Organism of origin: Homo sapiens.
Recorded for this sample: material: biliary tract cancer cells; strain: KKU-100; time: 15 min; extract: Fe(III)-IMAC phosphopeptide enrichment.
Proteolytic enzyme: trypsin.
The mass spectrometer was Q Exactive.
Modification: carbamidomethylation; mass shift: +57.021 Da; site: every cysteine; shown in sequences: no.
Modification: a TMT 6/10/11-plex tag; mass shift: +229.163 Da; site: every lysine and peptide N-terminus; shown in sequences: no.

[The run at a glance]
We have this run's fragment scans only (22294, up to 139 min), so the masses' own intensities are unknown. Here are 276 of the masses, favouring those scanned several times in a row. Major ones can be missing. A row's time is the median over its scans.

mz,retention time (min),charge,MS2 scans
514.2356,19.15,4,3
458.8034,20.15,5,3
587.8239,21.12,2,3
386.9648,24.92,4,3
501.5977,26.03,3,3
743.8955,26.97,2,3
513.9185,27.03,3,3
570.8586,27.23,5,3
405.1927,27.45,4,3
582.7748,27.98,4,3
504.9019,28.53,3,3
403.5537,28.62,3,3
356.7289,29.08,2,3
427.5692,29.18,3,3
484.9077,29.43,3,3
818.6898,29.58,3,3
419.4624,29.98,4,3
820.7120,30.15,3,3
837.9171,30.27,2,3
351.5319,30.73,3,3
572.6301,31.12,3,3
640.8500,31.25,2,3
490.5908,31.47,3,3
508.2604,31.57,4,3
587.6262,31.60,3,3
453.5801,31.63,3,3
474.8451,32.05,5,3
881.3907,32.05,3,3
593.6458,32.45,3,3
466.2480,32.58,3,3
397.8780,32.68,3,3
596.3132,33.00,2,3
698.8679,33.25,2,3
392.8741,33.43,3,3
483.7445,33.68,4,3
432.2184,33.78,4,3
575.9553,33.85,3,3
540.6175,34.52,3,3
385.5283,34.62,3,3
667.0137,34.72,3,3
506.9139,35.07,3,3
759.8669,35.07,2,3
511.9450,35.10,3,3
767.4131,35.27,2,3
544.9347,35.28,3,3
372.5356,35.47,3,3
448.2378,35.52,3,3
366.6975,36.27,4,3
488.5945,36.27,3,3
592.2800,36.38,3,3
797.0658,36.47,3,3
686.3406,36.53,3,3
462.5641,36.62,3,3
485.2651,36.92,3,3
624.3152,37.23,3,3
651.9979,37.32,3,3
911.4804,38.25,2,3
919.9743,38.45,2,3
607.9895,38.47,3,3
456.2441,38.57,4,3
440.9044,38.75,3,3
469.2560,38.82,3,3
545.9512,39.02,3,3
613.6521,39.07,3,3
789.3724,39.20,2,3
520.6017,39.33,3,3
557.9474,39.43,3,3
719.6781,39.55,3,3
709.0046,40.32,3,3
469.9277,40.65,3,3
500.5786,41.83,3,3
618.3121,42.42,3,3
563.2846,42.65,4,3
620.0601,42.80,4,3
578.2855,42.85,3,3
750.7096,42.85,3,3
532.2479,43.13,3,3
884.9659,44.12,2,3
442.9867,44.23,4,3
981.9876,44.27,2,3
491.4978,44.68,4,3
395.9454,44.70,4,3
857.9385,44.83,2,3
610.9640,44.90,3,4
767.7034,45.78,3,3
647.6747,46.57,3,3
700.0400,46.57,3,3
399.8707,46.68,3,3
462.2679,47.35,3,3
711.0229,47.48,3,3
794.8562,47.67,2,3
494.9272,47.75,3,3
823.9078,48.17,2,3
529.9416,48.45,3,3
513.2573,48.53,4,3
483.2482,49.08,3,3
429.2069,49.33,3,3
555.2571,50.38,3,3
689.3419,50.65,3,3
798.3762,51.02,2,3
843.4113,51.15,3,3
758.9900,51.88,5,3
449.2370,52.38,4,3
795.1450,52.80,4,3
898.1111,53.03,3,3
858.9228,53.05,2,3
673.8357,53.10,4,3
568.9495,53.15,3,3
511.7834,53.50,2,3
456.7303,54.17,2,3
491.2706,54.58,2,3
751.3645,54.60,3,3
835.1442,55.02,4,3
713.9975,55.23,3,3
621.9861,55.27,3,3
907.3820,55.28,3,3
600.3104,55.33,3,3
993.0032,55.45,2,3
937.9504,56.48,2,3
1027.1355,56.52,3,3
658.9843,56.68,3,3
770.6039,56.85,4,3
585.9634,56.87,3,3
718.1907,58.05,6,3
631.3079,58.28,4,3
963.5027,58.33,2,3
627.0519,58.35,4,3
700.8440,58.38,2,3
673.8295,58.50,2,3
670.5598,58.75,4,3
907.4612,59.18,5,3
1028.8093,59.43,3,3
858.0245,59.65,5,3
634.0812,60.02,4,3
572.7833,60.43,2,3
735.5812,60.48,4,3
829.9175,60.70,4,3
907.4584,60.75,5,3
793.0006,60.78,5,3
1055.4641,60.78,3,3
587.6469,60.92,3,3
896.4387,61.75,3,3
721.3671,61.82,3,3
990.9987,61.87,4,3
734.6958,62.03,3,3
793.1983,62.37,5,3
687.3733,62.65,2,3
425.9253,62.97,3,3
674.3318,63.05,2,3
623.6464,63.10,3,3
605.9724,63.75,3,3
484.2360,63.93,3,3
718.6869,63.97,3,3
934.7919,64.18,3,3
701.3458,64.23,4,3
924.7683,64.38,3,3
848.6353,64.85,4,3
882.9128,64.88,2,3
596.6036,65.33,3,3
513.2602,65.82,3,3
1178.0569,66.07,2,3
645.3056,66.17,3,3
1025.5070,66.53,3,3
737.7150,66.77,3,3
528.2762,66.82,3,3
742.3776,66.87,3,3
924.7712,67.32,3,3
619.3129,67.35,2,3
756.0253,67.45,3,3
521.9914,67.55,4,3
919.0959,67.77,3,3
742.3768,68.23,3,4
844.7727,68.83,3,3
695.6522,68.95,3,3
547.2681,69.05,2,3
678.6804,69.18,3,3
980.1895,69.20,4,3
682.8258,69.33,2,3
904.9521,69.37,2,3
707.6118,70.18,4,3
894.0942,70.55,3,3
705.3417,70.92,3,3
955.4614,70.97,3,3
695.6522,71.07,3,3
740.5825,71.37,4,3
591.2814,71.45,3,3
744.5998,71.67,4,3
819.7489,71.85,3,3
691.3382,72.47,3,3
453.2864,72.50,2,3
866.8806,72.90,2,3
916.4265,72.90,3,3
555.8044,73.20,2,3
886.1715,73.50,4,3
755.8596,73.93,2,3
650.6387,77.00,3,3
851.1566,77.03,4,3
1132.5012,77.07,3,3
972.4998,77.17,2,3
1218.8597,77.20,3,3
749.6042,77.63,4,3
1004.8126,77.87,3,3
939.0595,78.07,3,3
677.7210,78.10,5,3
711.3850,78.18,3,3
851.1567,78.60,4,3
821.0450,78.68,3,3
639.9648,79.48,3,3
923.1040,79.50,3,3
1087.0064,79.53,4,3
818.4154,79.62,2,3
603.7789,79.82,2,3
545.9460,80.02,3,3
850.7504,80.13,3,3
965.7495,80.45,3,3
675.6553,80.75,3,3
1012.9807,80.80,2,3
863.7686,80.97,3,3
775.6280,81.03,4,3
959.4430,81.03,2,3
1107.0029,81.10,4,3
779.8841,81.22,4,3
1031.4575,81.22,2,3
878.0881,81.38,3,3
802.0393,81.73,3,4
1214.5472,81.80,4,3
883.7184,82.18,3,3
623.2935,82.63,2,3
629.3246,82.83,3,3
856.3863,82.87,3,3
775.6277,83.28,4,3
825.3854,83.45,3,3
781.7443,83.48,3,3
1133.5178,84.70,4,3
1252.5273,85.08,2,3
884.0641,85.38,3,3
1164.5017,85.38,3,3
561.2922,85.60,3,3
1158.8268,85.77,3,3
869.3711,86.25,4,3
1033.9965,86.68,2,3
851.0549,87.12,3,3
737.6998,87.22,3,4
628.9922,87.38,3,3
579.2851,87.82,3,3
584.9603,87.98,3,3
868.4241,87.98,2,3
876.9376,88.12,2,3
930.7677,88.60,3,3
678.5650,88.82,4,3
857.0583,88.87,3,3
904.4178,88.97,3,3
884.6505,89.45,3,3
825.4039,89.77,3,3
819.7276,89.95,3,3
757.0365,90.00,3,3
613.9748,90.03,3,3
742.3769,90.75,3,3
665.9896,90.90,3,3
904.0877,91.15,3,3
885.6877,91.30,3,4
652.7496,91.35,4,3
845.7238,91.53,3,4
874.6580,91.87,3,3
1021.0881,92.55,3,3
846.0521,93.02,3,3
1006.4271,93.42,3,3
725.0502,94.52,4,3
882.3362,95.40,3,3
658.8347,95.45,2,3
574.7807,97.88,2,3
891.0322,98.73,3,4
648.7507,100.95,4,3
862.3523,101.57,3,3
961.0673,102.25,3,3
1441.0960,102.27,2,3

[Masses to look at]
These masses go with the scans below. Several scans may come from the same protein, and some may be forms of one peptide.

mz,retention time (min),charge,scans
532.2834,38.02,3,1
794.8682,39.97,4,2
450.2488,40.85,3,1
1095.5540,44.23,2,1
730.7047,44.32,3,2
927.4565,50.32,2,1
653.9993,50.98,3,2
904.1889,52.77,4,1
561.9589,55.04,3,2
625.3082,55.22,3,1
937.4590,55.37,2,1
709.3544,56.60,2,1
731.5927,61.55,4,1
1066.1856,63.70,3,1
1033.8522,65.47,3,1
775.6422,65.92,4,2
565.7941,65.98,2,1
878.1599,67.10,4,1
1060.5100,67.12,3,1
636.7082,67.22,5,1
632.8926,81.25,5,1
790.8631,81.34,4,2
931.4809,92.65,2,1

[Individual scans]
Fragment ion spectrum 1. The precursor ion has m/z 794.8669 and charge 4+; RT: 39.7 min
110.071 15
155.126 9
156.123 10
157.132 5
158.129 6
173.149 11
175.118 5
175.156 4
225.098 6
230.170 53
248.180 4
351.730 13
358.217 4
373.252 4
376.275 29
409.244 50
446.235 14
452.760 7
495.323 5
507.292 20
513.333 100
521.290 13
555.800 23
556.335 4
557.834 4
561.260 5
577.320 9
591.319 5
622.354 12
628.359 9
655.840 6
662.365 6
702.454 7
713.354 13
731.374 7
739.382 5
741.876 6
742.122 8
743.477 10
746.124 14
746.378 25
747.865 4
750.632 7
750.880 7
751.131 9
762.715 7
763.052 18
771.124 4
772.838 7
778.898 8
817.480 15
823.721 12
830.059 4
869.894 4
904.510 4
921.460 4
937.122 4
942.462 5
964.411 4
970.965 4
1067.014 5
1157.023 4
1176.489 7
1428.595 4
Plausible peptides: none found

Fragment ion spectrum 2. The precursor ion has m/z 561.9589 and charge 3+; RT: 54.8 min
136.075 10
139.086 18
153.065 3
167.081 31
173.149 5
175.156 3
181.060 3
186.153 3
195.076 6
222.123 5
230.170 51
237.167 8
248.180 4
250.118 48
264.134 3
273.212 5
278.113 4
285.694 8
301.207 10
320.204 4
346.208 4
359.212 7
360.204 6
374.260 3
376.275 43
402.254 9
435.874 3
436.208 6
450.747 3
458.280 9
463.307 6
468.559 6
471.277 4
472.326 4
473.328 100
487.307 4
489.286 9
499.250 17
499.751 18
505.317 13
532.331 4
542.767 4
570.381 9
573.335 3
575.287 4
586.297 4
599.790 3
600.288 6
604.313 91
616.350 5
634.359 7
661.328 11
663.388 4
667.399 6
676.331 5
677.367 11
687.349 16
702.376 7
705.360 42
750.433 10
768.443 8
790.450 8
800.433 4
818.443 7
Plausible peptides:
1) ATSDTLES(ph)PPK (0.99)
Source protein: Ubiquitin carboxyl-terminal hydrolase 1 (USP1, O94782)
Peaks accounted for:
| m/z | ion |
|---|---|
| 473.328 | y2 |
| 604.313 | b4 |
| 230.170 | whole tag |
| 376.275 | y1 |
| 705.360 | b5 |
| 687.349 | b5-H2O |
| 677.367 | a5 |
| 301.207 | b1 |
| 402.254 | b2 |
| 489.286 | b3 |
| 570.381 | y3 |
| 237.167 | y2^2 |
| 790.450 | a6 |
| 285.694 | y3^2 |
| 768.443 | y5-H3PO4 |
| 818.443 | b6 |
| 273.212 | a1 |
| 471.277 | b3-H2O |
| 320.204 | y4-H3PO4^2 |
| 800.433 | b6-H2O |
| 586.297 | b4-H2O |
| 374.260 | a2 |

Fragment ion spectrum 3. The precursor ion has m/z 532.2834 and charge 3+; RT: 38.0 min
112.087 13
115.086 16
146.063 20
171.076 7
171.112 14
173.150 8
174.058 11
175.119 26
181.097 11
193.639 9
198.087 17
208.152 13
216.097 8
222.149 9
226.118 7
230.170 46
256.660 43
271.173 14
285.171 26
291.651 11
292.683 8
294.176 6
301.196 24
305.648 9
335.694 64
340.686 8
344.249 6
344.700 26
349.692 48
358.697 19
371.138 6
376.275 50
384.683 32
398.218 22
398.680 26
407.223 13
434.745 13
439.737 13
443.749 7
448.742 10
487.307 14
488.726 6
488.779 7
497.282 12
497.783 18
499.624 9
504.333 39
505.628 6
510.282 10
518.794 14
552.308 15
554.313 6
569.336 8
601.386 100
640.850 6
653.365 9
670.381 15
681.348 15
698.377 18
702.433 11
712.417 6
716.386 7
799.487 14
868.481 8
Plausible peptides:
1) RGS(ph)GEPTPQK (0.99)
Source protein: Pecanex-like protein 3 (PCNX3, Q9H6A9)
Peaks accounted for:
| m/z | ion |
|---|---|
| 601.386 | y3 |
| 376.275 | y1 |
| 349.692 | b5-H3PO4^2 |
| 230.170 | whole tag |
| 256.660 | b3-H3PO4^2 |
| 504.333 | y2 |
| 285.171 | b4-H3PO4^2 |
| 398.680 | b5^2 |
| 301.196 | y3^2 |
| 398.218 | b6-H3PO4^2 |
| 698.377 | b5-H3PO4 |
| 487.307 | y2-NH3 |
| 799.487 | y5 |
| 112.087 | Imm-R-NH3 |
| 702.433 | y4 |
| 448.742 | b7-H3PO4^2 |
| 305.648 | b3^2 |
| 193.639 | b1^2 |
| 222.149 | b2^2 |
| 499.624 | prec-H3PO4^3 |
| 292.683 | y3-NH3^2 |
| 569.336 | b4-H3PO4 |
| 226.118 | internal PQ |
| 488.726 | b7-H2O^2 |

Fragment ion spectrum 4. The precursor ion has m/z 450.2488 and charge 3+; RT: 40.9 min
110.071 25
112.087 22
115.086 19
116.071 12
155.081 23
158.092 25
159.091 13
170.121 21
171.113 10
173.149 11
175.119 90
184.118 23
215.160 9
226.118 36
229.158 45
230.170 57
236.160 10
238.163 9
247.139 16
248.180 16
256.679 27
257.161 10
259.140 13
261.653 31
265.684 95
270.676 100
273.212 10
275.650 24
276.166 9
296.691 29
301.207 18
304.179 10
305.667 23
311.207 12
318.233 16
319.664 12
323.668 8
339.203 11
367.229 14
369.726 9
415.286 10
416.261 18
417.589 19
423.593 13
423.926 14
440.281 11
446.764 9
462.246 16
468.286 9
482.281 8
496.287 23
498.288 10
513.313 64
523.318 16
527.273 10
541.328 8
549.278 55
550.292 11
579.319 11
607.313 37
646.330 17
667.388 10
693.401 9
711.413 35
Plausible peptides:
1) HY(ph)LLPQLR (0.95)
Source protein: Pecanex-like protein 3 (PCNX3, Q9H6A9)
Peaks accounted for:
| m/z | ion |
|---|---|
| 175.119 | y1 |
| 513.313 | y4 |
| 230.170 | whole tag |
| 158.092 | y1-NH3 |
| 110.071 | Imm-H |
| 496.287 | y4-NH3 |
| 184.118 | b1^2 |
| 112.087 | Imm-R-NH3 |
| 417.589 | prec-H3PO4^3 |
| 416.261 | y3 |
| 367.229 | b1 |
| 339.203 | internal LPQ |
| 257.161 | y4^2 |

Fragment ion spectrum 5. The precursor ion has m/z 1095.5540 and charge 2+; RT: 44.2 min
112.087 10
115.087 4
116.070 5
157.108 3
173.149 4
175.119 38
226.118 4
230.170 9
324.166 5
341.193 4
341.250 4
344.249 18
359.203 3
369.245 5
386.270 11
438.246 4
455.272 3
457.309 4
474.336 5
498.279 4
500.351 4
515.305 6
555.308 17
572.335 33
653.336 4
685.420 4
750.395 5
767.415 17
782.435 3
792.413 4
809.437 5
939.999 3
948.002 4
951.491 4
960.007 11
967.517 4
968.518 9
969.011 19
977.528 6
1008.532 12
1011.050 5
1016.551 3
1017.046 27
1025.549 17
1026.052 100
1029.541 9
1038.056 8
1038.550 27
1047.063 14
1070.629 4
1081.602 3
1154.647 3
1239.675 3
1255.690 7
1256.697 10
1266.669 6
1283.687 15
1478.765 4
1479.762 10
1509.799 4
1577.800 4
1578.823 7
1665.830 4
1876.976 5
Plausible peptides:
1) RADLNQGIGEPQS(ph)PSRR (0.99)
Source protein: EF-hand domain-containing protein D2 (EFHD2, Q96C19)
Peaks accounted for:
| m/z | ion |
|---|---|
| 175.119 | y1 |
| 572.335 | b3 |
| 555.308 | b3-NH3 |
| 1283.687 | b10 |
| 386.270 | b1 |
| 112.087 | Imm-R-NH3 |
| 1256.697 | a10 isotope |
| 230.170 | whole tag |
| 1255.690 | a10 |
| 515.305 | y4 |
| 1266.669 | b10-NH3 |
| 809.437 | y7-H3PO4 |
| 341.193 | internal PSR |
| 498.279 | y4-NH3 |
| 685.420 | b4 |
| 967.517 | b7-NH3 |
| 457.309 | b2 |
| 782.435 | b5-NH3 |
| 1154.647 | b9 |
| 157.108 | y1-H2O |

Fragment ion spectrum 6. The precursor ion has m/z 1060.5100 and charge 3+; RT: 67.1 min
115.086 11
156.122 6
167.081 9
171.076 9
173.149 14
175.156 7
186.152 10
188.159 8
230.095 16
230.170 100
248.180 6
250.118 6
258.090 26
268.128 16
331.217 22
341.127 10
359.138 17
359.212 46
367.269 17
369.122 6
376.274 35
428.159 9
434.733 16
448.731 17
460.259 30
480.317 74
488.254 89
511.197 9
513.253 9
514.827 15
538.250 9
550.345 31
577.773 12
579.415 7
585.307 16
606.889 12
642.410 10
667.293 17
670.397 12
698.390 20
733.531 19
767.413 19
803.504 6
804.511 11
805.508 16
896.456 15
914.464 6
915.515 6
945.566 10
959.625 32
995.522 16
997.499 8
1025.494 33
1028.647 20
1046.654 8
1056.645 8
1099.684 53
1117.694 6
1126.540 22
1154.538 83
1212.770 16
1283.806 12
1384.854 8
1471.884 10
Plausible peptides:
1) EEPLS(ph)EEEPCTSTAIAS(ph)PEKK (0.99)
Source protein: Nucleolar protein 58 (NOP58, Q9Y2X3)
Peaks accounted for:
| m/z | ion |
|---|---|
| 230.170 | whole tag |
| 488.254 | b2 |
| 1154.538 | b8-H3PO4 |
| 480.317 | y4^2 |
| 1099.684 | y6-H3PO4 |
| 359.212 | b1 |
| 376.274 | y1 |
| 1025.494 | b7-H3PO4 |
| 959.625 | y4 |
| 550.345 | y6-H3PO4^2 |
| 460.259 | a2 |
| 258.090 | internal PC |
| 331.217 | a1 |
| 698.390 | b4 |
| 1028.647 | y5-H3PO4 |
| 733.531 | y2 |
| 767.413 | b5-H3PO4 |
| 367.269 | y2^2 |
| 359.138 | internal PCT |
| 1212.770 | y7-H3PO4 |
| 230.095 | internal PC-CO |
| 585.307 | b3 |
| 896.456 | b6-H3PO4 |
| 514.827 | y5-H3PO4^2 |
| 606.889 | y7-H3PO4^2 |
| 1283.806 | y8-H3PO4 |
| 670.397 | a4 |
| 1471.884 | y10-H3PO4 |
| 341.127 | internal PCT-H2O |
| 642.410 | y8-H3PO4^2 |
| 1384.854 | y9-H3PO4 |
| 915.515 | y13-H3PO4^2 |

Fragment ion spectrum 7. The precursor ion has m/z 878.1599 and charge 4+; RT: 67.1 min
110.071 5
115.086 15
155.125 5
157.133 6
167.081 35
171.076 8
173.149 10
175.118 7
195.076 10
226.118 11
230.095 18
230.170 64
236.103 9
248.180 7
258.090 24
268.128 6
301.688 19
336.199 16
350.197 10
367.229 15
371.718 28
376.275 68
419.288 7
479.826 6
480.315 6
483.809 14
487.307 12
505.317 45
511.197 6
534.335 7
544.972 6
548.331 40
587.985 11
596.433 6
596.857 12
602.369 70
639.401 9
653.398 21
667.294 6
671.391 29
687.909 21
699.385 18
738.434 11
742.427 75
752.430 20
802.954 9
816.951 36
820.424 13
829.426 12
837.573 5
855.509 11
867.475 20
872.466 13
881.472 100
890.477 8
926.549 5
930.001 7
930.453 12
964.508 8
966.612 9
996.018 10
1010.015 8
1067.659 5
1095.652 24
Plausible peptides:
1) HIKEEPLS(ph)EEEPCTS(ph)TAIAS(ph)PEK (0.40)
2) HIKEEPLS(ph)EEEPCTST(ph)AIAS(ph)PEK (0.30)
3) HIKEEPLS(ph)EEEPCT(ph)STAIAS(ph)PEK (0.30)
Source protein: Nucleolar protein 58 (NOP58, Q9Y2X3)
Peaks accounted for, taking the likeliest candidate:
| m/z | ion |
|---|---|
| 881.472 | b11-H3PO4^2 |
| 742.427 | y5-H3PO4 |
| 602.369 | y3 |
| 376.275 | y1 |
| 230.170 | whole tag |
| 505.317 | y2 |
| 548.331 | b5^2 |
| 816.951 | b10-H3PO4^2 |
| 671.391 | y4-H3PO4 |
| 371.718 | y5-H3PO4^2 |
| 1095.652 | b5 |
| 258.090 | internal PC |
| 653.398 | b7^2 |
| 687.909 | b8-H3PO4^2 |
| 752.430 | b9-H3PO4^2 |
| 301.688 | y3^2 |
| 230.095 | internal PC-CO |
| 336.199 | y4-H3PO4^2 |
| 367.229 | b1 |
| 483.809 | b4^2 |
| 487.307 | y2-H2O |
| 930.453 | b11^2 |
| 596.857 | b6^2 |
| 855.509 | y6-H3PO4 |
| 966.612 | b4 |
| 1010.015 | b13-H3PO4^2 |
| 930.001 | b12-H3PO4^2 |
| 419.288 | b3^2 |
| 480.315 | b2 |
| 1067.659 | a5 |
| 110.071 | Imm-H |
| 837.573 | b3 |
| 926.549 | y7-H3PO4 |

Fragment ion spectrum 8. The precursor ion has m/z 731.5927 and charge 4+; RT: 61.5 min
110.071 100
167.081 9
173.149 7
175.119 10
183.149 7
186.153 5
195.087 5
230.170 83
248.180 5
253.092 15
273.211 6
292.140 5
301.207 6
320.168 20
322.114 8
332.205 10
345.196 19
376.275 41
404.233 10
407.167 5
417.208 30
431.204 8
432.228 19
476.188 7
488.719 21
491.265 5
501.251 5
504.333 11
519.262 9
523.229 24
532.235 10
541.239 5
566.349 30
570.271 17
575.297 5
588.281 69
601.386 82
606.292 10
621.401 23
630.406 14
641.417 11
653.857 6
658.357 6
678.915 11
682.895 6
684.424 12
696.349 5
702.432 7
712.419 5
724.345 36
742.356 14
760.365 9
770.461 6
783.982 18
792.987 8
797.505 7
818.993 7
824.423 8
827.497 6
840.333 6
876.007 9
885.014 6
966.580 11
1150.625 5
Plausible peptides:
1) DSSS(ph)PGHDS(ph)PLDSKIT(ph)PQK (0.55)
2) DSSS(ph)PGHDS(ph)PLDS(ph)KITPQK (0.40)
Source protein: Treslin (TICRR, Q7Z2Z1)
Peaks accounted for, taking the likeliest candidate:
| m/z | ion |
|---|---|
| 110.071 | Imm-H |
| 230.170 | whole tag |
| 601.386 | y3 |
| 588.281 | b4-H3PO4 |
| 376.275 | y1 |
| 621.401 | y7-H3PO4^2 |
| 432.228 | b2 |
| 345.196 | b1 |
| 783.982 | y10-H3PO4^2 |
| 253.092 | internal HD |
| 742.356 | b6-H3PO4 |
| 684.424 | y4-H3PO4 |
| 504.333 | y2 |
| 678.915 | y8-H3PO4^2 |
| 404.233 | a2 |
| 519.262 | b3 |
| 797.505 | y5-H3PO4 |
| 770.461 | internal PLDSK |
| 840.333 | b6 |
| 491.265 | a3 |
| 292.140 | internal PGH |
| 195.087 | internal GH |
| 407.167 | internal PGHD |
| 501.251 | b3-H2O |

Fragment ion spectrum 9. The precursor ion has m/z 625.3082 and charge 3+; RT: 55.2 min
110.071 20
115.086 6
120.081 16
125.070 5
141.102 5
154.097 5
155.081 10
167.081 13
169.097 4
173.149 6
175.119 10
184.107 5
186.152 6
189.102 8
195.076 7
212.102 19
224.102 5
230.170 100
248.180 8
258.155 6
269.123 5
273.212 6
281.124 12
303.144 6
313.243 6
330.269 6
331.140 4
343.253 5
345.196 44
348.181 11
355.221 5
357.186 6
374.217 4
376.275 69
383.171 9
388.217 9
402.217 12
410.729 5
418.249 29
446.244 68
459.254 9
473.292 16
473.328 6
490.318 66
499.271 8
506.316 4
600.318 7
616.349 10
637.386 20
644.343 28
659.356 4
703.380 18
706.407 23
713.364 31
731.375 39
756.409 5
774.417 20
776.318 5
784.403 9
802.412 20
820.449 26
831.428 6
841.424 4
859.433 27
Plausible peptides:
1) DTPTSAGPNS(ph)FNK (0.99)
Source protein: PEST proteolytic signal-containing nuclear protein (PCNP, Q8WW12)
Peaks accounted for:
| m/z | ion |
|---|---|
| 230.170 | whole tag |
| 376.275 | y1 |
| 446.244 | b2 |
| 490.318 | y2 |
| 345.196 | b1 |
| 731.375 | b5 |
| 713.364 | b5-H2O |
| 418.249 | a2 |
| 644.343 | b4 |
| 859.433 | b7 |
| 820.449 | y5-H3PO4 |
| 706.407 | y4-H3PO4 |
| 802.412 | b6 |
| 774.417 | a6 |
| 637.386 | y3 |
| 212.102 | internal PN |
| 703.380 | a5 |
| 473.292 | y2-NH3 |
| 120.081 | Imm-F |
| 155.081 | internal GP |
| 616.349 | a4 |
| 784.403 | b6-H2O |
| 459.254 | y6-H3PO4^2 |
| 269.123 | internal GPN |
| 410.729 | y5-H3PO4^2 |
| 184.107 | internal PN-CO |
| 841.424 | b7-H2O |

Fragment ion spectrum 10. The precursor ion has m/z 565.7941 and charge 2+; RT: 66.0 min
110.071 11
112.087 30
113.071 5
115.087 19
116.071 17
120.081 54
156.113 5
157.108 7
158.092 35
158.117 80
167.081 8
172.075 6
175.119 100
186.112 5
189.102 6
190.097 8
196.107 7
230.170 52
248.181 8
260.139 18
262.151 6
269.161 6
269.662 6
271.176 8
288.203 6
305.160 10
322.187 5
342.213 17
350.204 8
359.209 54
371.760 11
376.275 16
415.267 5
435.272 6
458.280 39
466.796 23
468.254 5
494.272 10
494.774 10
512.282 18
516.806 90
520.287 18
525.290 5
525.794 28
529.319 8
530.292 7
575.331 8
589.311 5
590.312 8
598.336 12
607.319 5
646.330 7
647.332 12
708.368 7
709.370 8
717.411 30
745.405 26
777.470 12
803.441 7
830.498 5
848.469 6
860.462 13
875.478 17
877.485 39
Plausible peptides:
1) AVES(ph)FLR (0.45)
2) none of these (0.55)
Source protein: Short transient receptor potential channel 4-associated protein (TRPC4AP, Q8TEL6) (or a close relative), if the peptide is right
Peaks accounted for:
| m/z | ion |
|---|---|
| 175.119 | y1 |
| 516.806 | prec-H3PO4^2 |
| 120.081 | Imm-F |
| 230.170 | whole tag |
| 158.092 | y1-NH3 |
| 112.087 | Imm-R-NH3 |
| 745.405 | b5-H3PO4 |
| 598.336 | b4-H3PO4 |
| 271.176 | y2-NH3 |
| 529.319 | b3 |
| 157.108 | y1-H2O |
| 288.203 | y2 |
| 435.272 | y3 |

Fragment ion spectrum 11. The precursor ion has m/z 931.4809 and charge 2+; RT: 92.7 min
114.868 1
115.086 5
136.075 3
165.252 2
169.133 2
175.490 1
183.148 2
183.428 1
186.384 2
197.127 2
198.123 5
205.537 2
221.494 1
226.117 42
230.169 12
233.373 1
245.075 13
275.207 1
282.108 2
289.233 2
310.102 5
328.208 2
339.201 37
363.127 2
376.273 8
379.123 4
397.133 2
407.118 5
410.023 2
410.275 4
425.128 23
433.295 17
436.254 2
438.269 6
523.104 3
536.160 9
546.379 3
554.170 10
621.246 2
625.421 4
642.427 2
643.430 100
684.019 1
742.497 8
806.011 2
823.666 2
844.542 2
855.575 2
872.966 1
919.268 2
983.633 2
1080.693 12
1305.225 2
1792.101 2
Plausible peptides: unidentified

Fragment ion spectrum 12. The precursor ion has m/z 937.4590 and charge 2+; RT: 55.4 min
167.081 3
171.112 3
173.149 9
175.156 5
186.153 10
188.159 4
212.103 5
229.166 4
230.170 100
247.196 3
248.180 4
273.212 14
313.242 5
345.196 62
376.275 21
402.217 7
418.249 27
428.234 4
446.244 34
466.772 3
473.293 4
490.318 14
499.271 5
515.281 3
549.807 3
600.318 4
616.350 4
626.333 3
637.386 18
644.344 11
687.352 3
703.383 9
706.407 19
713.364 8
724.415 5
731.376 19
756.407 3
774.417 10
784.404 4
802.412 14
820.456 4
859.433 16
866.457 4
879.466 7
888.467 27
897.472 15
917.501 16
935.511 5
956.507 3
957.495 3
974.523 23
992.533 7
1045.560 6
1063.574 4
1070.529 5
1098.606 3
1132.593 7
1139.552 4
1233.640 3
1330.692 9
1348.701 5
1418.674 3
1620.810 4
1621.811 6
The same neutral mass as scan 9, in a different charge state and at about the same time. The peaks in common include that scan's b2, b4, b5, b6, b7, y1, y2 and y3.
Plausible peptides:
1) DTPTSAGPNS(ph)FNK (0.99)
Source protein: PEST proteolytic signal-containing nuclear protein (PCNP, Q8WW12)
Peaks accounted for:
| m/z | ion |
|---|---|
| 230.170 | whole tag |
| 345.196 | b1 |
| 446.244 | b2 |
| 418.249 | a2 |
| 888.467 | prec-H3PO4^2 |
| 974.523 | y7-H3PO4 |
| 376.275 | y1 |
| 706.407 | y4-H3PO4 |
| 731.376 | b5 |
| 637.386 | y3 |
| 859.433 | b7 |
| 917.501 | y6-H3PO4 |
| 490.318 | y2 |
| 802.412 | b6 |
| 644.344 | b4 |
| 774.417 | a6 |
| 1330.692 | y11-H3PO4 |
| 703.383 | a5 |
| 713.364 | b5-H2O |
| 1132.593 | y9-H3PO4 |
| 1045.560 | y8-H3PO4 |
| 1070.529 | b9 |
| 212.103 | internal PN |
| 820.456 | y5-H3PO4 |
| 616.350 | a4 |
| 428.234 | b2-H2O |
| 473.293 | y2-NH3 |
| 784.404 | b6-H2O |
| 1139.552 | b10-H3PO4 |
| 1233.640 | y10-H3PO4 |
| 626.333 | b4-H2O |

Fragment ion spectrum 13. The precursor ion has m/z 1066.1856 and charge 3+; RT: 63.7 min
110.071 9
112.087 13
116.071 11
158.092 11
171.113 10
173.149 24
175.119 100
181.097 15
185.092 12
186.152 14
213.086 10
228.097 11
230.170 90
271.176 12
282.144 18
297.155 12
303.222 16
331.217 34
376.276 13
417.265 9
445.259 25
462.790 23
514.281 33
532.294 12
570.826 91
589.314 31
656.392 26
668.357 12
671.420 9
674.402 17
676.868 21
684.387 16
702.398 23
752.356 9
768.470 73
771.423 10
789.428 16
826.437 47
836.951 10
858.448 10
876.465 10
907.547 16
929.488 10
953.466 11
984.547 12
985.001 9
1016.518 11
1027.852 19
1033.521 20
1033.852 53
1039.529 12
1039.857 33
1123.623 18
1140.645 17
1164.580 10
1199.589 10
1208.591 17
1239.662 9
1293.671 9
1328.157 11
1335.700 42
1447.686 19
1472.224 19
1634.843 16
Plausible peptides:
1) TNSGISSAS(ph)GGSTEPTTPDSERPAQALLR (0.80)
2) TNSGISS(ph)ASGGSTEPTTPDSERPAQALLR (0.05)
3) TNSGISSASGGS(ph)TEPTTPDSERPAQALLR (0.05)
Source protein: Ral GTPase-activating protein subunit beta (RALGAPB, Q86X10)
Peaks accounted for, taking the likeliest candidate:
| m/z | ion |
|---|---|
| 175.119 | y1 |
| 570.826 | y10^2 |
| 230.170 | whole tag |
| 768.470 | y7 |
| 1033.852 | prec-H3PO4^3 isotope |
| 826.437 | y15^2 |
| 1335.700 | y12-NH3 |
| 331.217 | b1 |
| 514.281 | b3-H2O |
| 589.314 | b4 |
| 445.259 | b2 |
| 702.398 | b5 |
| 462.790 | y8^2 |
| 676.868 | y12^2 |
| 1033.521 | prec-H3PO4^3 |
| 1447.686 | b14-H3PO4 |
| 1123.623 | y10-NH3 |
| 1140.645 | y10 |
| 674.402 | a5 |
| 1634.843 | y15-NH3 |
| 907.547 | y8-NH3 |
| 303.222 | a1 |
| 789.428 | b6 |
| 684.387 | b5-H2O |
| 112.087 | Imm-R-NH3 |
| 532.294 | b3 |
| 271.176 | y2-NH3 |
| 297.155 | internal PAQ |
| 668.357 | y12-NH3^2 |
| 185.092 | internal PD-CO |
| 158.092 | y1-NH3 |
| 1016.518 | b9-H3PO4 |
| 876.465 | b7 |
| 929.488 | b8-H2O |
| 213.086 | internal PD |
| 771.423 | b6-H2O |
| 858.448 | b7-H2O |
| 171.113 | internal GI |
| 671.420 | y6 |
| 417.265 | a2 |
| 985.001 | y18^2 |

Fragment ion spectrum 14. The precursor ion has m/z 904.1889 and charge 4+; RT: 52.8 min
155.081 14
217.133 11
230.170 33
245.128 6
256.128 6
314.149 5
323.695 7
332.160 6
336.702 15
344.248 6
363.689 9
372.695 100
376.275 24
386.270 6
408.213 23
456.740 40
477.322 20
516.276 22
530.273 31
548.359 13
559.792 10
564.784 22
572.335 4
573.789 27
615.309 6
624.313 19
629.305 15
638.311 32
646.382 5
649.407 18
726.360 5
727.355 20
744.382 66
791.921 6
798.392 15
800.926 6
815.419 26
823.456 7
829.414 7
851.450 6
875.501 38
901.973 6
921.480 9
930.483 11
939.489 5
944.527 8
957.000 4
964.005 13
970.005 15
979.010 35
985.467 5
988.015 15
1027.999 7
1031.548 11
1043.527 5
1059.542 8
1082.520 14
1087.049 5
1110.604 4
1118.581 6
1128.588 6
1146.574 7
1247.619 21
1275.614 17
Plausible peptides:
1) GSVAQWSLPTSSTLGTDSWM(ox)LGSPEESTATQR selected as M+1 (0.45)
2) EAM(ox)RYEHCSLFSSEEPNRAWVHFEK (0.15)
3) none of these (0.40)
Source protein: Treslin (TICRR, Q7Z2Z1), if the peptide is right
Peaks accounted for, taking the likeliest candidate:
| m/z | ion |
|---|---|
| 230.170 | whole tag |
| 638.311 | y12^2 |
| 1275.614 | y12 |
| 629.305 | y12-H2O^2 |

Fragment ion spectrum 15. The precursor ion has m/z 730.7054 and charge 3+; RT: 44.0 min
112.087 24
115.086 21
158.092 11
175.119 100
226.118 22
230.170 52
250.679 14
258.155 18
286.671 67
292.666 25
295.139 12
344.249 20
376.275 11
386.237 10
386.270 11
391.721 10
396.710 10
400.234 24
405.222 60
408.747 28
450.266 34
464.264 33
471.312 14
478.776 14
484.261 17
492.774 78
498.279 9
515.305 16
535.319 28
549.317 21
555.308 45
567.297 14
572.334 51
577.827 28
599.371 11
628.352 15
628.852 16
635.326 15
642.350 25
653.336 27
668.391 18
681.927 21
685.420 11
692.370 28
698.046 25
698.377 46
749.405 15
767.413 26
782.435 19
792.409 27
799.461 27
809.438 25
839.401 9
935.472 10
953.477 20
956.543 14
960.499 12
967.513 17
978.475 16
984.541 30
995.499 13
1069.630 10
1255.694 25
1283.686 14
The same neutral mass as scan 5, at another charge and at about the same time. Recurring here: scan 5's b1, b3, b4, b10, y1 and y4.
Plausible peptides:
1) RADLNQGIGEPQS(ph)PSRR (0.99)
Source protein: EF-hand domain-containing protein D2 (EFHD2, Q96C19)
Peaks accounted for:
| m/z | ion |
|---|---|
| 175.119 | y1 |
| 492.774 | b7^2 |
| 286.671 | b3^2 |
| 405.222 | y7-H3PO4^2 |
| 230.170 | whole tag |
| 572.334 | b3 |
| 698.377 | prec-H3PO4^3 isotope |
| 555.308 | b3-NH3 |
| 464.264 | b6^2 |
| 984.541 | b7 |
| 577.827 | b9^2 |
| 799.461 | b5 |
| 809.438 | y7-H3PO4 |
| 1255.694 | a10 |
| 698.046 | prec-H3PO4^3 |
| 642.350 | b10^2 |
| 292.666 | y5-H3PO4^2 |
| 112.087 | Imm-R-NH3 |
| 400.234 | b5^2 |
| 226.118 | internal PQ |
| 549.317 | b8^2 |
| 782.435 | b5-NH3 |
| 668.391 | b4-NH3 |
| 258.155 | y4^2 |
| 967.513 | b7-NH3 |
| 484.261 | b7-NH3^2 |
| 515.305 | y4 |
| 956.543 | a7 |
| 1283.686 | b10 |
| 995.499 | y9-H3PO4 |
| 158.092 | y1-NH3 |
| 386.270 | b1 |
| 685.420 | b4 |
| 391.721 | b5-NH3^2 |
| 498.279 | y4-NH3 |

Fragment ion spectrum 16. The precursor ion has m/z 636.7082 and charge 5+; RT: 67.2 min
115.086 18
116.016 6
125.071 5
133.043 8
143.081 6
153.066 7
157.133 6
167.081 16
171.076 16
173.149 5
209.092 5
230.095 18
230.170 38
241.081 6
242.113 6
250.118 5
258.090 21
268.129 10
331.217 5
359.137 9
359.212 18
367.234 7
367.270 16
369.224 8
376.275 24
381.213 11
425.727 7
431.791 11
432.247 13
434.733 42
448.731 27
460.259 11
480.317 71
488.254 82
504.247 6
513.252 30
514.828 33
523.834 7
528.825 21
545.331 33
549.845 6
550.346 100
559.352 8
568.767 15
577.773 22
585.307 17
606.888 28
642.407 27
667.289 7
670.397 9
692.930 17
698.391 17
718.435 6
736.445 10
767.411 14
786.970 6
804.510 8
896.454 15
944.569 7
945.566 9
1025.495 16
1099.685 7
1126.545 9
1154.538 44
Same neutral mass as scan 6, at another charge and at about the same time. The peaks in common include scan 6's b1, b2, b3, b4, y1, y2^2 and y4^2.
Plausible peptides:
1) EEPLS(ph)EEEPCTSTAIAS(ph)PEKK (0.99)
Source protein: Nucleolar protein 58 (NOP58, Q9Y2X3)
Peaks accounted for:
| m/z | ion |
|---|---|
| 550.346 | y6-H3PO4^2 |
| 488.254 | b2 |
| 480.317 | y4^2 |
| 1154.538 | b8-H3PO4 |
| 230.170 | whole tag |
| 514.828 | y5-H3PO4^2 |
| 606.888 | y7-H3PO4^2 |
| 642.407 | y8-H3PO4^2 |
| 376.275 | y1 |
| 258.090 | internal PC |
| 359.212 | b1 |
| 230.095 | internal PC-CO |
| 698.391 | b4 |
| 692.930 | y9-H3PO4^2 |
| 585.307 | b3 |
| 1025.495 | b7-H3PO4 |
| 367.270 | y2^2 |
| 896.454 | b6-H3PO4 |
| 767.411 | b5-H3PO4 |
| 431.791 | y3^2 |
| 460.259 | a2 |
| 736.445 | y10-H3PO4^2 |
| 670.397 | a4 |
| 359.137 | internal PCT |
| 133.043 | Imm-C(cam) |
| 1099.685 | y6-H3PO4 |
| 786.970 | y11-H3PO4^2 |
| 331.217 | a1 |

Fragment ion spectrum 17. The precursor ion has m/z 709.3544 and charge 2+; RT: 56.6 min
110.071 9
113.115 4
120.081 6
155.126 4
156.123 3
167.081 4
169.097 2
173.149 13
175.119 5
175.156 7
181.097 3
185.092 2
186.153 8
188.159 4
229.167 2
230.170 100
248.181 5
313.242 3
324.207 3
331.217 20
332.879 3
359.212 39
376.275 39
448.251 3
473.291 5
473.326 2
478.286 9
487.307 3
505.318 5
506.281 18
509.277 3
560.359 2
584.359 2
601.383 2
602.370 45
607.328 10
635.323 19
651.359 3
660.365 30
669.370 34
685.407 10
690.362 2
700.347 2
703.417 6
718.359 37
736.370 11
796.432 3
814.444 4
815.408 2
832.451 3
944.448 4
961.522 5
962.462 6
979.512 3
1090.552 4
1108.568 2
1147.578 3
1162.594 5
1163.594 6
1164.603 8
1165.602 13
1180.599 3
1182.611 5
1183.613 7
Plausible peptides:
1) EFET(ph)PEK (0.99)
Source protein: Nucleolar protein 58 (NOP58, Q9Y2X3)
Peaks accounted for:
| m/z | ion |
|---|---|
| 230.170 | whole tag |
| 602.370 | y3 |
| 359.212 | b1 |
| 376.275 | y1 |
| 718.359 | b4-H3PO4 |
| 660.365 | prec-H3PO4^2 |
| 331.217 | a1 |
| 635.323 | b3 |
| 506.281 | b2 |
| 685.407 | y4-H3PO4 |
| 607.328 | a3 |
| 478.286 | a2 |
| 120.081 | Imm-F |
| 961.522 | y6-H3PO4 |
| 505.318 | y2 |
| 944.448 | b6-H3PO4 |
| 814.444 | y5-H3PO4 |
| 487.307 | y2-H2O |
| 584.359 | y3-H2O |
| 815.408 | b5-H3PO4 |
| 700.347 | prec-H2O^2 |

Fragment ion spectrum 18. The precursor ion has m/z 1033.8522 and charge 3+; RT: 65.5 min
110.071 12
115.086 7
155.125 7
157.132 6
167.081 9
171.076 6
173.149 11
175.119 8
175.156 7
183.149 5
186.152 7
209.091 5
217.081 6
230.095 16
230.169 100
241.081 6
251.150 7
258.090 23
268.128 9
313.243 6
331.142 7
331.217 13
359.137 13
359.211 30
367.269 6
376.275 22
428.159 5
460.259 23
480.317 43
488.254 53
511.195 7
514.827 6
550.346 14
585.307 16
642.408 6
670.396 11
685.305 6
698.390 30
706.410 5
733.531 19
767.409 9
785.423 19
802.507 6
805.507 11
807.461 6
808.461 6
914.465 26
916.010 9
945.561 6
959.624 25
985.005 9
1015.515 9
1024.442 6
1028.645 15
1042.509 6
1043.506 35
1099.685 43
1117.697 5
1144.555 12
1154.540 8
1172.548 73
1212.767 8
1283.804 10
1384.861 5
Relative to scan 16, the neutral mass is about 79.97 Da lighter. Shared peaks include scan 16's b1, b2, b3, b4, y1, y2^2 and y4^2.
Plausible peptides:
1) EEPLSEEEPCTSTAIAS(ph)PEKK (0.99)
Source protein: Nucleolar protein 58 (NOP58, Q9Y2X3)
Peaks accounted for:
| m/z | ion |
|---|---|
| 230.169 | whole tag |
| 1172.548 | b8 |
| 488.254 | b2 |
| 480.317 | y4^2 |
| 1099.685 | y6-H3PO4 |
| 1043.506 | b7 |
| 698.390 | b4 |
| 359.211 | b1 |
| 914.465 | b6 |
| 959.624 | y4 |
| 258.090 | internal PC |
| 460.259 | a2 |
| 376.275 | y1 |
| 785.423 | b5 |
| 733.531 | y2 |
| 585.307 | b3 |
| 230.095 | internal PC-CO |
| 1028.645 | y5-H3PO4 |
| 550.346 | y6-H3PO4^2 |
| 359.137 | internal PCT |
| 331.217 | a1 |
| 1144.555 | a8 |
| 670.396 | a4 |
| 1283.804 | y8-H3PO4 |
| 767.409 | b5-H2O |
| 1015.515 | a7 |
| 1154.540 | b8-H2O |
| 1212.767 | y7-H3PO4 |
| 514.827 | y5-H3PO4^2 |
| 217.081 | internal SE |
| 685.305 | internal PLSEEE |
| 642.408 | y8-H3PO4^2 |
| 367.269 | y2^2 |
| 1384.861 | y9-H3PO4 |

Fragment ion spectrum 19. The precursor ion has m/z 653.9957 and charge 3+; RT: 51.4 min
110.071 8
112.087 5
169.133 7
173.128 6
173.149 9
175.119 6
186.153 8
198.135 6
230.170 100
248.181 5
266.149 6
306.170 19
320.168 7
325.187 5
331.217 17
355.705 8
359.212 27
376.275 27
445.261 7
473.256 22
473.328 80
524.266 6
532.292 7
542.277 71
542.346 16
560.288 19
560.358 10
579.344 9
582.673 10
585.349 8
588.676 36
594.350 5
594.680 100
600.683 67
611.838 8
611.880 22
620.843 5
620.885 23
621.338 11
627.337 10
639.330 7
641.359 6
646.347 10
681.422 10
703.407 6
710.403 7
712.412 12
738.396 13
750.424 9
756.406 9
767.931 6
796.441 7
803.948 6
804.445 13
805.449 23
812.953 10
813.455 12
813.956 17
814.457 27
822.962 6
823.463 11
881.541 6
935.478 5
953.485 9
Plausible peptides:
1) ENSPVQS(ph)IRS(ph)PK (0.50)
2) ENS(ph)PVQSIRS(ph)PK (0.40)
3) ENS(ph)PVQS(ph)IRSPK (0.05)
Source protein: Treslin (TICRR, Q7Z2Z1)
Peaks accounted for, taking the likeliest candidate:
| m/z | ion |
|---|---|
| 230.170 | whole tag |
| 473.328 | y2 |
| 542.277 | b3-H2O |
| 359.212 | b1 |
| 376.275 | y1 |
| 473.256 | b2 |
| 560.288 | b3 |
| 331.217 | a1 |
| 542.346 | y3-H3PO4 |
| 738.396 | b5-H2O |
| 621.338 | prec-H3PO4^3 |
| 756.406 | b5 |
| 953.485 | b7-H3PO4 |
| 611.838 | b9-H3PO4^2 |
| 445.261 | a2 |
| 639.330 | b4-H2O |
| 532.292 | a3 |
| 112.087 | Imm-R-NH3 |
| 325.187 | internal PVQ |

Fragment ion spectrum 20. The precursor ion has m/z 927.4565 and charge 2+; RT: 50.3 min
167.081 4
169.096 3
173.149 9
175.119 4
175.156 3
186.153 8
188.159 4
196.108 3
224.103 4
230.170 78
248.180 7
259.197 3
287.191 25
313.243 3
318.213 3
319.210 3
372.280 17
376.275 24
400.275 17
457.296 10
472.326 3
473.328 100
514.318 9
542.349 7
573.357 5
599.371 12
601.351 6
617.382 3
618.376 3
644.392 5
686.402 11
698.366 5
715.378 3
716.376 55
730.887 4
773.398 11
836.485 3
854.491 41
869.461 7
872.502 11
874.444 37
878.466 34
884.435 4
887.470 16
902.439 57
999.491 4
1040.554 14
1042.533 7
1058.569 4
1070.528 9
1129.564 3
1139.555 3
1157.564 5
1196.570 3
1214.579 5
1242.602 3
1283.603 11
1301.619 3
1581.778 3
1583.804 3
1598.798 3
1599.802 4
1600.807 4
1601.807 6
Plausible peptides:
1) GLGGSDGEPASGS(ph)PK (0.99)
Source protein: Pecanex-like protein 3 (PCNX3, Q9H6A9)
Peaks accounted for:
| m/z | ion |
|---|---|
| 473.328 | y2 |
| 230.170 | whole tag |
| 902.439 | b8 |
| 716.376 | b6 |
| 854.491 | y7-H3PO4 |
| 874.444 | a8 |
| 878.466 | prec-H3PO4^2 |
| 287.191 | b1 |
| 376.275 | y1 |
| 400.275 | b2 |
| 372.280 | a2 |
| 1040.554 | y9-H3PO4 |
| 599.371 | y4-H3PO4 |
| 773.398 | b7 |
| 1283.603 | b13-H3PO4 |
| 686.402 | y5-H3PO4 |
| 457.296 | b3 |
| 1070.528 | b10 |
| 514.318 | b4 |
| 1042.533 | a10 |
| 542.349 | y3-H3PO4 |
| 601.351 | b5 |
| 1157.564 | b11 |
| 573.357 | a5 |
| 698.366 | b6-H2O |
| 1214.579 | b12 |
| 884.435 | b8-H2O |
| 999.491 | b9 |
| 259.197 | a1 |
| 1139.555 | b11-H2O |
| 1129.564 | a11 |
| 169.096 | internal PA |
| 1196.570 | b12-H2O |

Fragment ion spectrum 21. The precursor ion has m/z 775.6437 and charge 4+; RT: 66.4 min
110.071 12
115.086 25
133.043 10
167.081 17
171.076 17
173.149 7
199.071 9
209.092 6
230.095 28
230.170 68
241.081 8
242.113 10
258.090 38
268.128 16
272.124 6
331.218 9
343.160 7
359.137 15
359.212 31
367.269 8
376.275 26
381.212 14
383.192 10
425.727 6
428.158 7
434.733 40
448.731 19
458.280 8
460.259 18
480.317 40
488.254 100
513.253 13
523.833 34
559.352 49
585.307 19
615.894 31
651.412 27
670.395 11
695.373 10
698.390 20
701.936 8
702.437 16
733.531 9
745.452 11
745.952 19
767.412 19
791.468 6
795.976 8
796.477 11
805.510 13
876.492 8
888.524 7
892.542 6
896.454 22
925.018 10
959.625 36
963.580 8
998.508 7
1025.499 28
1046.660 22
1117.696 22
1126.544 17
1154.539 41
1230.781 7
The same neutral mass as scan 18, in a different charge state. A modification may sit on another residue here, which would move the fragments between the two sites. Shared peaks include that scan's b2, b3, b4, y1, y2, y2^2, y4 and y4^2.
Plausible peptides:
1) EEPLS(ph)EEEPCTSTAIASPEKK (0.99)
Source protein: Nucleolar protein 58 (NOP58, Q9Y2X3)
Peaks accounted for:
| m/z | ion |
|---|---|
| 488.254 | b2 |
| 230.170 | whole tag |
| 559.352 | y6^2 |
| 1154.539 | b8-H3PO4 |
| 480.317 | y4^2 |
| 258.090 | internal PC |
| 959.625 | y4 |
| 523.833 | y5^2 |
| 615.894 | y7^2 |
| 359.212 | b1 |
| 230.095 | internal PC-CO |
| 1025.499 | b7-H3PO4 |
| 651.412 | y8^2 |
| 376.275 | y1 |
| 1046.660 | y5 |
| 896.454 | b6-H3PO4 |
| 1117.696 | y6 |
| 698.390 | b4 |
| 767.412 | b5-H3PO4 |
| 585.307 | b3 |
| 745.952 | y10^2 isotope |
| 460.259 | a2 |
| 359.137 | internal PCT |
| 796.477 | y11^2 isotope |
| 745.452 | y10^2 |
| 670.395 | a4 |
| 133.043 | Imm-C(cam) |
| 331.218 | a1 |
| 733.531 | y2 |
| 701.936 | y9^2 |
| 367.269 | y2^2 |
| 795.976 | y11^2 |
| 1230.781 | y7 |

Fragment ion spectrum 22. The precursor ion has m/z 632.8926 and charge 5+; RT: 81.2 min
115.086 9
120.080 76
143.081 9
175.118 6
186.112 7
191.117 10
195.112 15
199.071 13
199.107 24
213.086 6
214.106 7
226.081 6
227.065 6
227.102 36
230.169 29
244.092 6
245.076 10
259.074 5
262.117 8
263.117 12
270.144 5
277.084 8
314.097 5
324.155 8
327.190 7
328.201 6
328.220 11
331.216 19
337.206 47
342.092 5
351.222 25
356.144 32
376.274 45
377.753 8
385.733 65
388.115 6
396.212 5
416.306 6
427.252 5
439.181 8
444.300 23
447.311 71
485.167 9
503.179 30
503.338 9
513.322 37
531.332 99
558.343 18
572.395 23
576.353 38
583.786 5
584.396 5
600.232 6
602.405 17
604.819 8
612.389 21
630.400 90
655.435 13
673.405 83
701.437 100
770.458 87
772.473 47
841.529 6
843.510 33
Plausible peptides:
1) TLSVAAAFNEDEDS(ph)EPEEM(ox)PPEAK (0.99)
Source protein: PEST proteolytic signal-containing nuclear protein (PCNP, Q8WW12)
Peaks accounted for:
| m/z | ion |
|---|---|
| 701.437 | b5 |
| 531.332 | b3 |
| 630.400 | b4 |
| 770.458 | y5 |
| 673.405 | y4 |
| 120.080 | Imm-F |
| 447.311 | y2 |
| 385.733 | y5^2 |
| 337.206 | y4^2 |
| 772.473 | b6 |
| 376.274 | y1 |
| 576.353 | y3 |
| 513.322 | b3-H2O |
| 227.102 | internal EP |
| 843.510 | b7 |
| 356.144 | internal EPE |
| 503.179 | internal PEEM(ox) |
| 230.169 | whole tag |
| 199.107 | internal EP-CO |
| 444.300 | b2 |
| 612.389 | b4-H2O |
| 331.216 | b1 |
| 558.343 | y3-H2O |
| 602.405 | a4 |
| 195.112 | internal PP |
| 245.076 | internal ED |
| 143.081 | internal AA |
| 503.338 | a3 |
| 115.086 | internal AA-CO |
| 277.084 | internal EM(ox) |
| 262.117 | internal FN |
| 324.155 | internal PPE |
| 244.092 | internal NE |
| 227.065 | internal ED-H2O |
| 600.232 | internal PEEM(ox)P |
| 416.306 | a2 |
| 328.201 | y4-H2O^2 |
| 226.081 | internal NE-H2O |
| 259.074 | internal EM(ox)-H2O |

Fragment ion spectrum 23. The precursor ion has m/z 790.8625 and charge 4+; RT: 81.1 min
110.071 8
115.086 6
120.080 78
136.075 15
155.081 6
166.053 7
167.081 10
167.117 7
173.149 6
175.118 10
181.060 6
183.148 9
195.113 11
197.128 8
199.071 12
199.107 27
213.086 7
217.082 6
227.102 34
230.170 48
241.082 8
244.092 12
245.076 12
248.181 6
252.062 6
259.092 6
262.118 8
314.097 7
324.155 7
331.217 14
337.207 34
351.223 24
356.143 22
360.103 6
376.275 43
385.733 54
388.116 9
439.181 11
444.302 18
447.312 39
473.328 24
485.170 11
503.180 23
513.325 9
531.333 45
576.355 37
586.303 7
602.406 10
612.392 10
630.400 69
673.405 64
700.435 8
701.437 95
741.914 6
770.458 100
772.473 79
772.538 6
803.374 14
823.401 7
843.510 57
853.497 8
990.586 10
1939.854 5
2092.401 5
The same neutral mass as scan 22, in a different charge state and at about the same time. The peaks in common include that scan's b7, y1, y2, y3, y4, y4^2, y5 and y5^2.
Plausible peptides:
1) TLSVAAAFNEDEDS(ph)EPEEM(ox)PPEAK (0.99)
Source protein: PEST proteolytic signal-containing nuclear protein (PCNP, Q8WW12)
Peaks accounted for:
| m/z | ion |
|---|---|
| 770.458 | y5 |
| 701.437 | b5 |
| 772.473 | b6 |
| 120.080 | Imm-F |
| 630.400 | b4 |
| 673.405 | y4 |
| 843.510 | b7 |
| 385.733 | y5^2 |
| 230.170 | whole tag |
| 531.333 | b3 |
| 376.275 | y1 |
| 447.312 | y2 |
| 576.355 | y3 |
| 227.102 | internal EP |
| 337.207 | y4^2 |
| 199.107 | internal EP-CO |
| 503.180 | internal PEEM(ox) |
| 356.143 | internal EPE |
| 444.302 | b2 |
| 331.217 | b1 |
| 244.092 | internal NE |
| 245.076 | internal ED |
| 195.113 | internal PP |
| 612.392 | b4-H2O |
| 602.406 | a4 |
| 990.586 | b8 |
| 513.325 | b3-H2O |
| 262.118 | internal FN |
| 853.497 | y6-CH4SO |
| 241.082 | internal EE-H2O |
| 324.155 | internal PPE |
| 167.117 | internal PP-CO |
| 259.092 | internal EE |
| 217.082 | internal ED-CO |
| 360.103 | internal DED |

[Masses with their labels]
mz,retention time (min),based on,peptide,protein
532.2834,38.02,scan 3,RGS(ph)GEPTPQK,PCNX3
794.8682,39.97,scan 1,unknown,-
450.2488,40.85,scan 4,HY(ph)LLPQLR,PCNX3
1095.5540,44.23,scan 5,RADLNQGIGEPQS(ph)PSRR,EFHD2
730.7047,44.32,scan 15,RADLNQGIGEPQS(ph)PSRR,EFHD2
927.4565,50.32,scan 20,GLGGSDGEPASGS(ph)PK,PCNX3
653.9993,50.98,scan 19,ENSPVQS(ph)IRS(ph)PK (site uncertain),TICRR
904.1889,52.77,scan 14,GSVAQWSLPTSSTLGTDSWM(ox)LGSPEESTATQR selected as M+1 (only a guess),"TICRR, if the peptide is right"
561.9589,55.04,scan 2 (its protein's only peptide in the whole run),ATSDTLES(ph)PPK,USP1 (rests on one peptide)
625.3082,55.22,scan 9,DTPTSAGPNS(ph)FNK,PCNP
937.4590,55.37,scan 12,DTPTSAGPNS(ph)FNK,PCNP
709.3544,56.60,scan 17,EFET(ph)PEK,NOP58
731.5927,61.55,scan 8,DSSS(ph)PGHDS(ph)PLDSKIT(ph)PQK (site uncertain),TICRR
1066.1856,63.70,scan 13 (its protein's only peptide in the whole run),TNSGISSAS(ph)GGSTEPTTPDSERPAQALLR (site uncertain),RALGAPB (rests on one peptide)
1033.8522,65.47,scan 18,EEPLSEEEPCTSTAIAS(ph)PEKK,NOP58
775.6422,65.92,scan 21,EEPLS(ph)EEEPCTSTAIASPEKK,NOP58
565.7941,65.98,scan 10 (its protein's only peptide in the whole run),AVES(ph)FLR (only a guess),"TRPC4AP (or a close relative), if the peptide is right (rests on one peptide)"
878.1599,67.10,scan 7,HIKEEPLS(ph)EEEPCTS(ph)TAIAS(ph)PEK (site uncertain),NOP58
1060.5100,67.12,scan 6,EEPLS(ph)EEEPCTSTAIAS(ph)PEKK,NOP58
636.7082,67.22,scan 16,EEPLS(ph)EEEPCTSTAIAS(ph)PEKK,NOP58
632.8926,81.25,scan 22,TLSVAAAFNEDEDS(ph)EPEEM(ox)PPEAK,PCNP
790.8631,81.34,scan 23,TLSVAAAFNEDEDS(ph)EPEEM(ox)PPEAK,PCNP
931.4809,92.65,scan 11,unknown,-

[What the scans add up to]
- Scans 3, 4 and 20: 3 peptides of Pecanex-like protein 3 (PCNX3, Q9H6A9). These scans cover residues 285-294, 1095-1102 and 1943-1957 of its 2034 residues.
- Scans 6, 7, 16, 17, 18 and 21: 3 peptides of Nucleolar protein 58 (NOP58, Q9Y2X3). These scans cover residues 31-37 and 495-518 of its 529 residues.
- Scans 8 and 19: 2 peptides of Treslin (TICRR, Q7Z2Z1). These scans cover residues 1055-1066 and 1159-1177 of its 1910 residues. Scan 14 may belong here too.
- Scans 9, 12, 22 and 23: 2 peptides of PEST proteolytic signal-containing nuclear protein (PCNP, Q8WW12). These scans cover residues 106-129 and 138-150 of its 178 residues.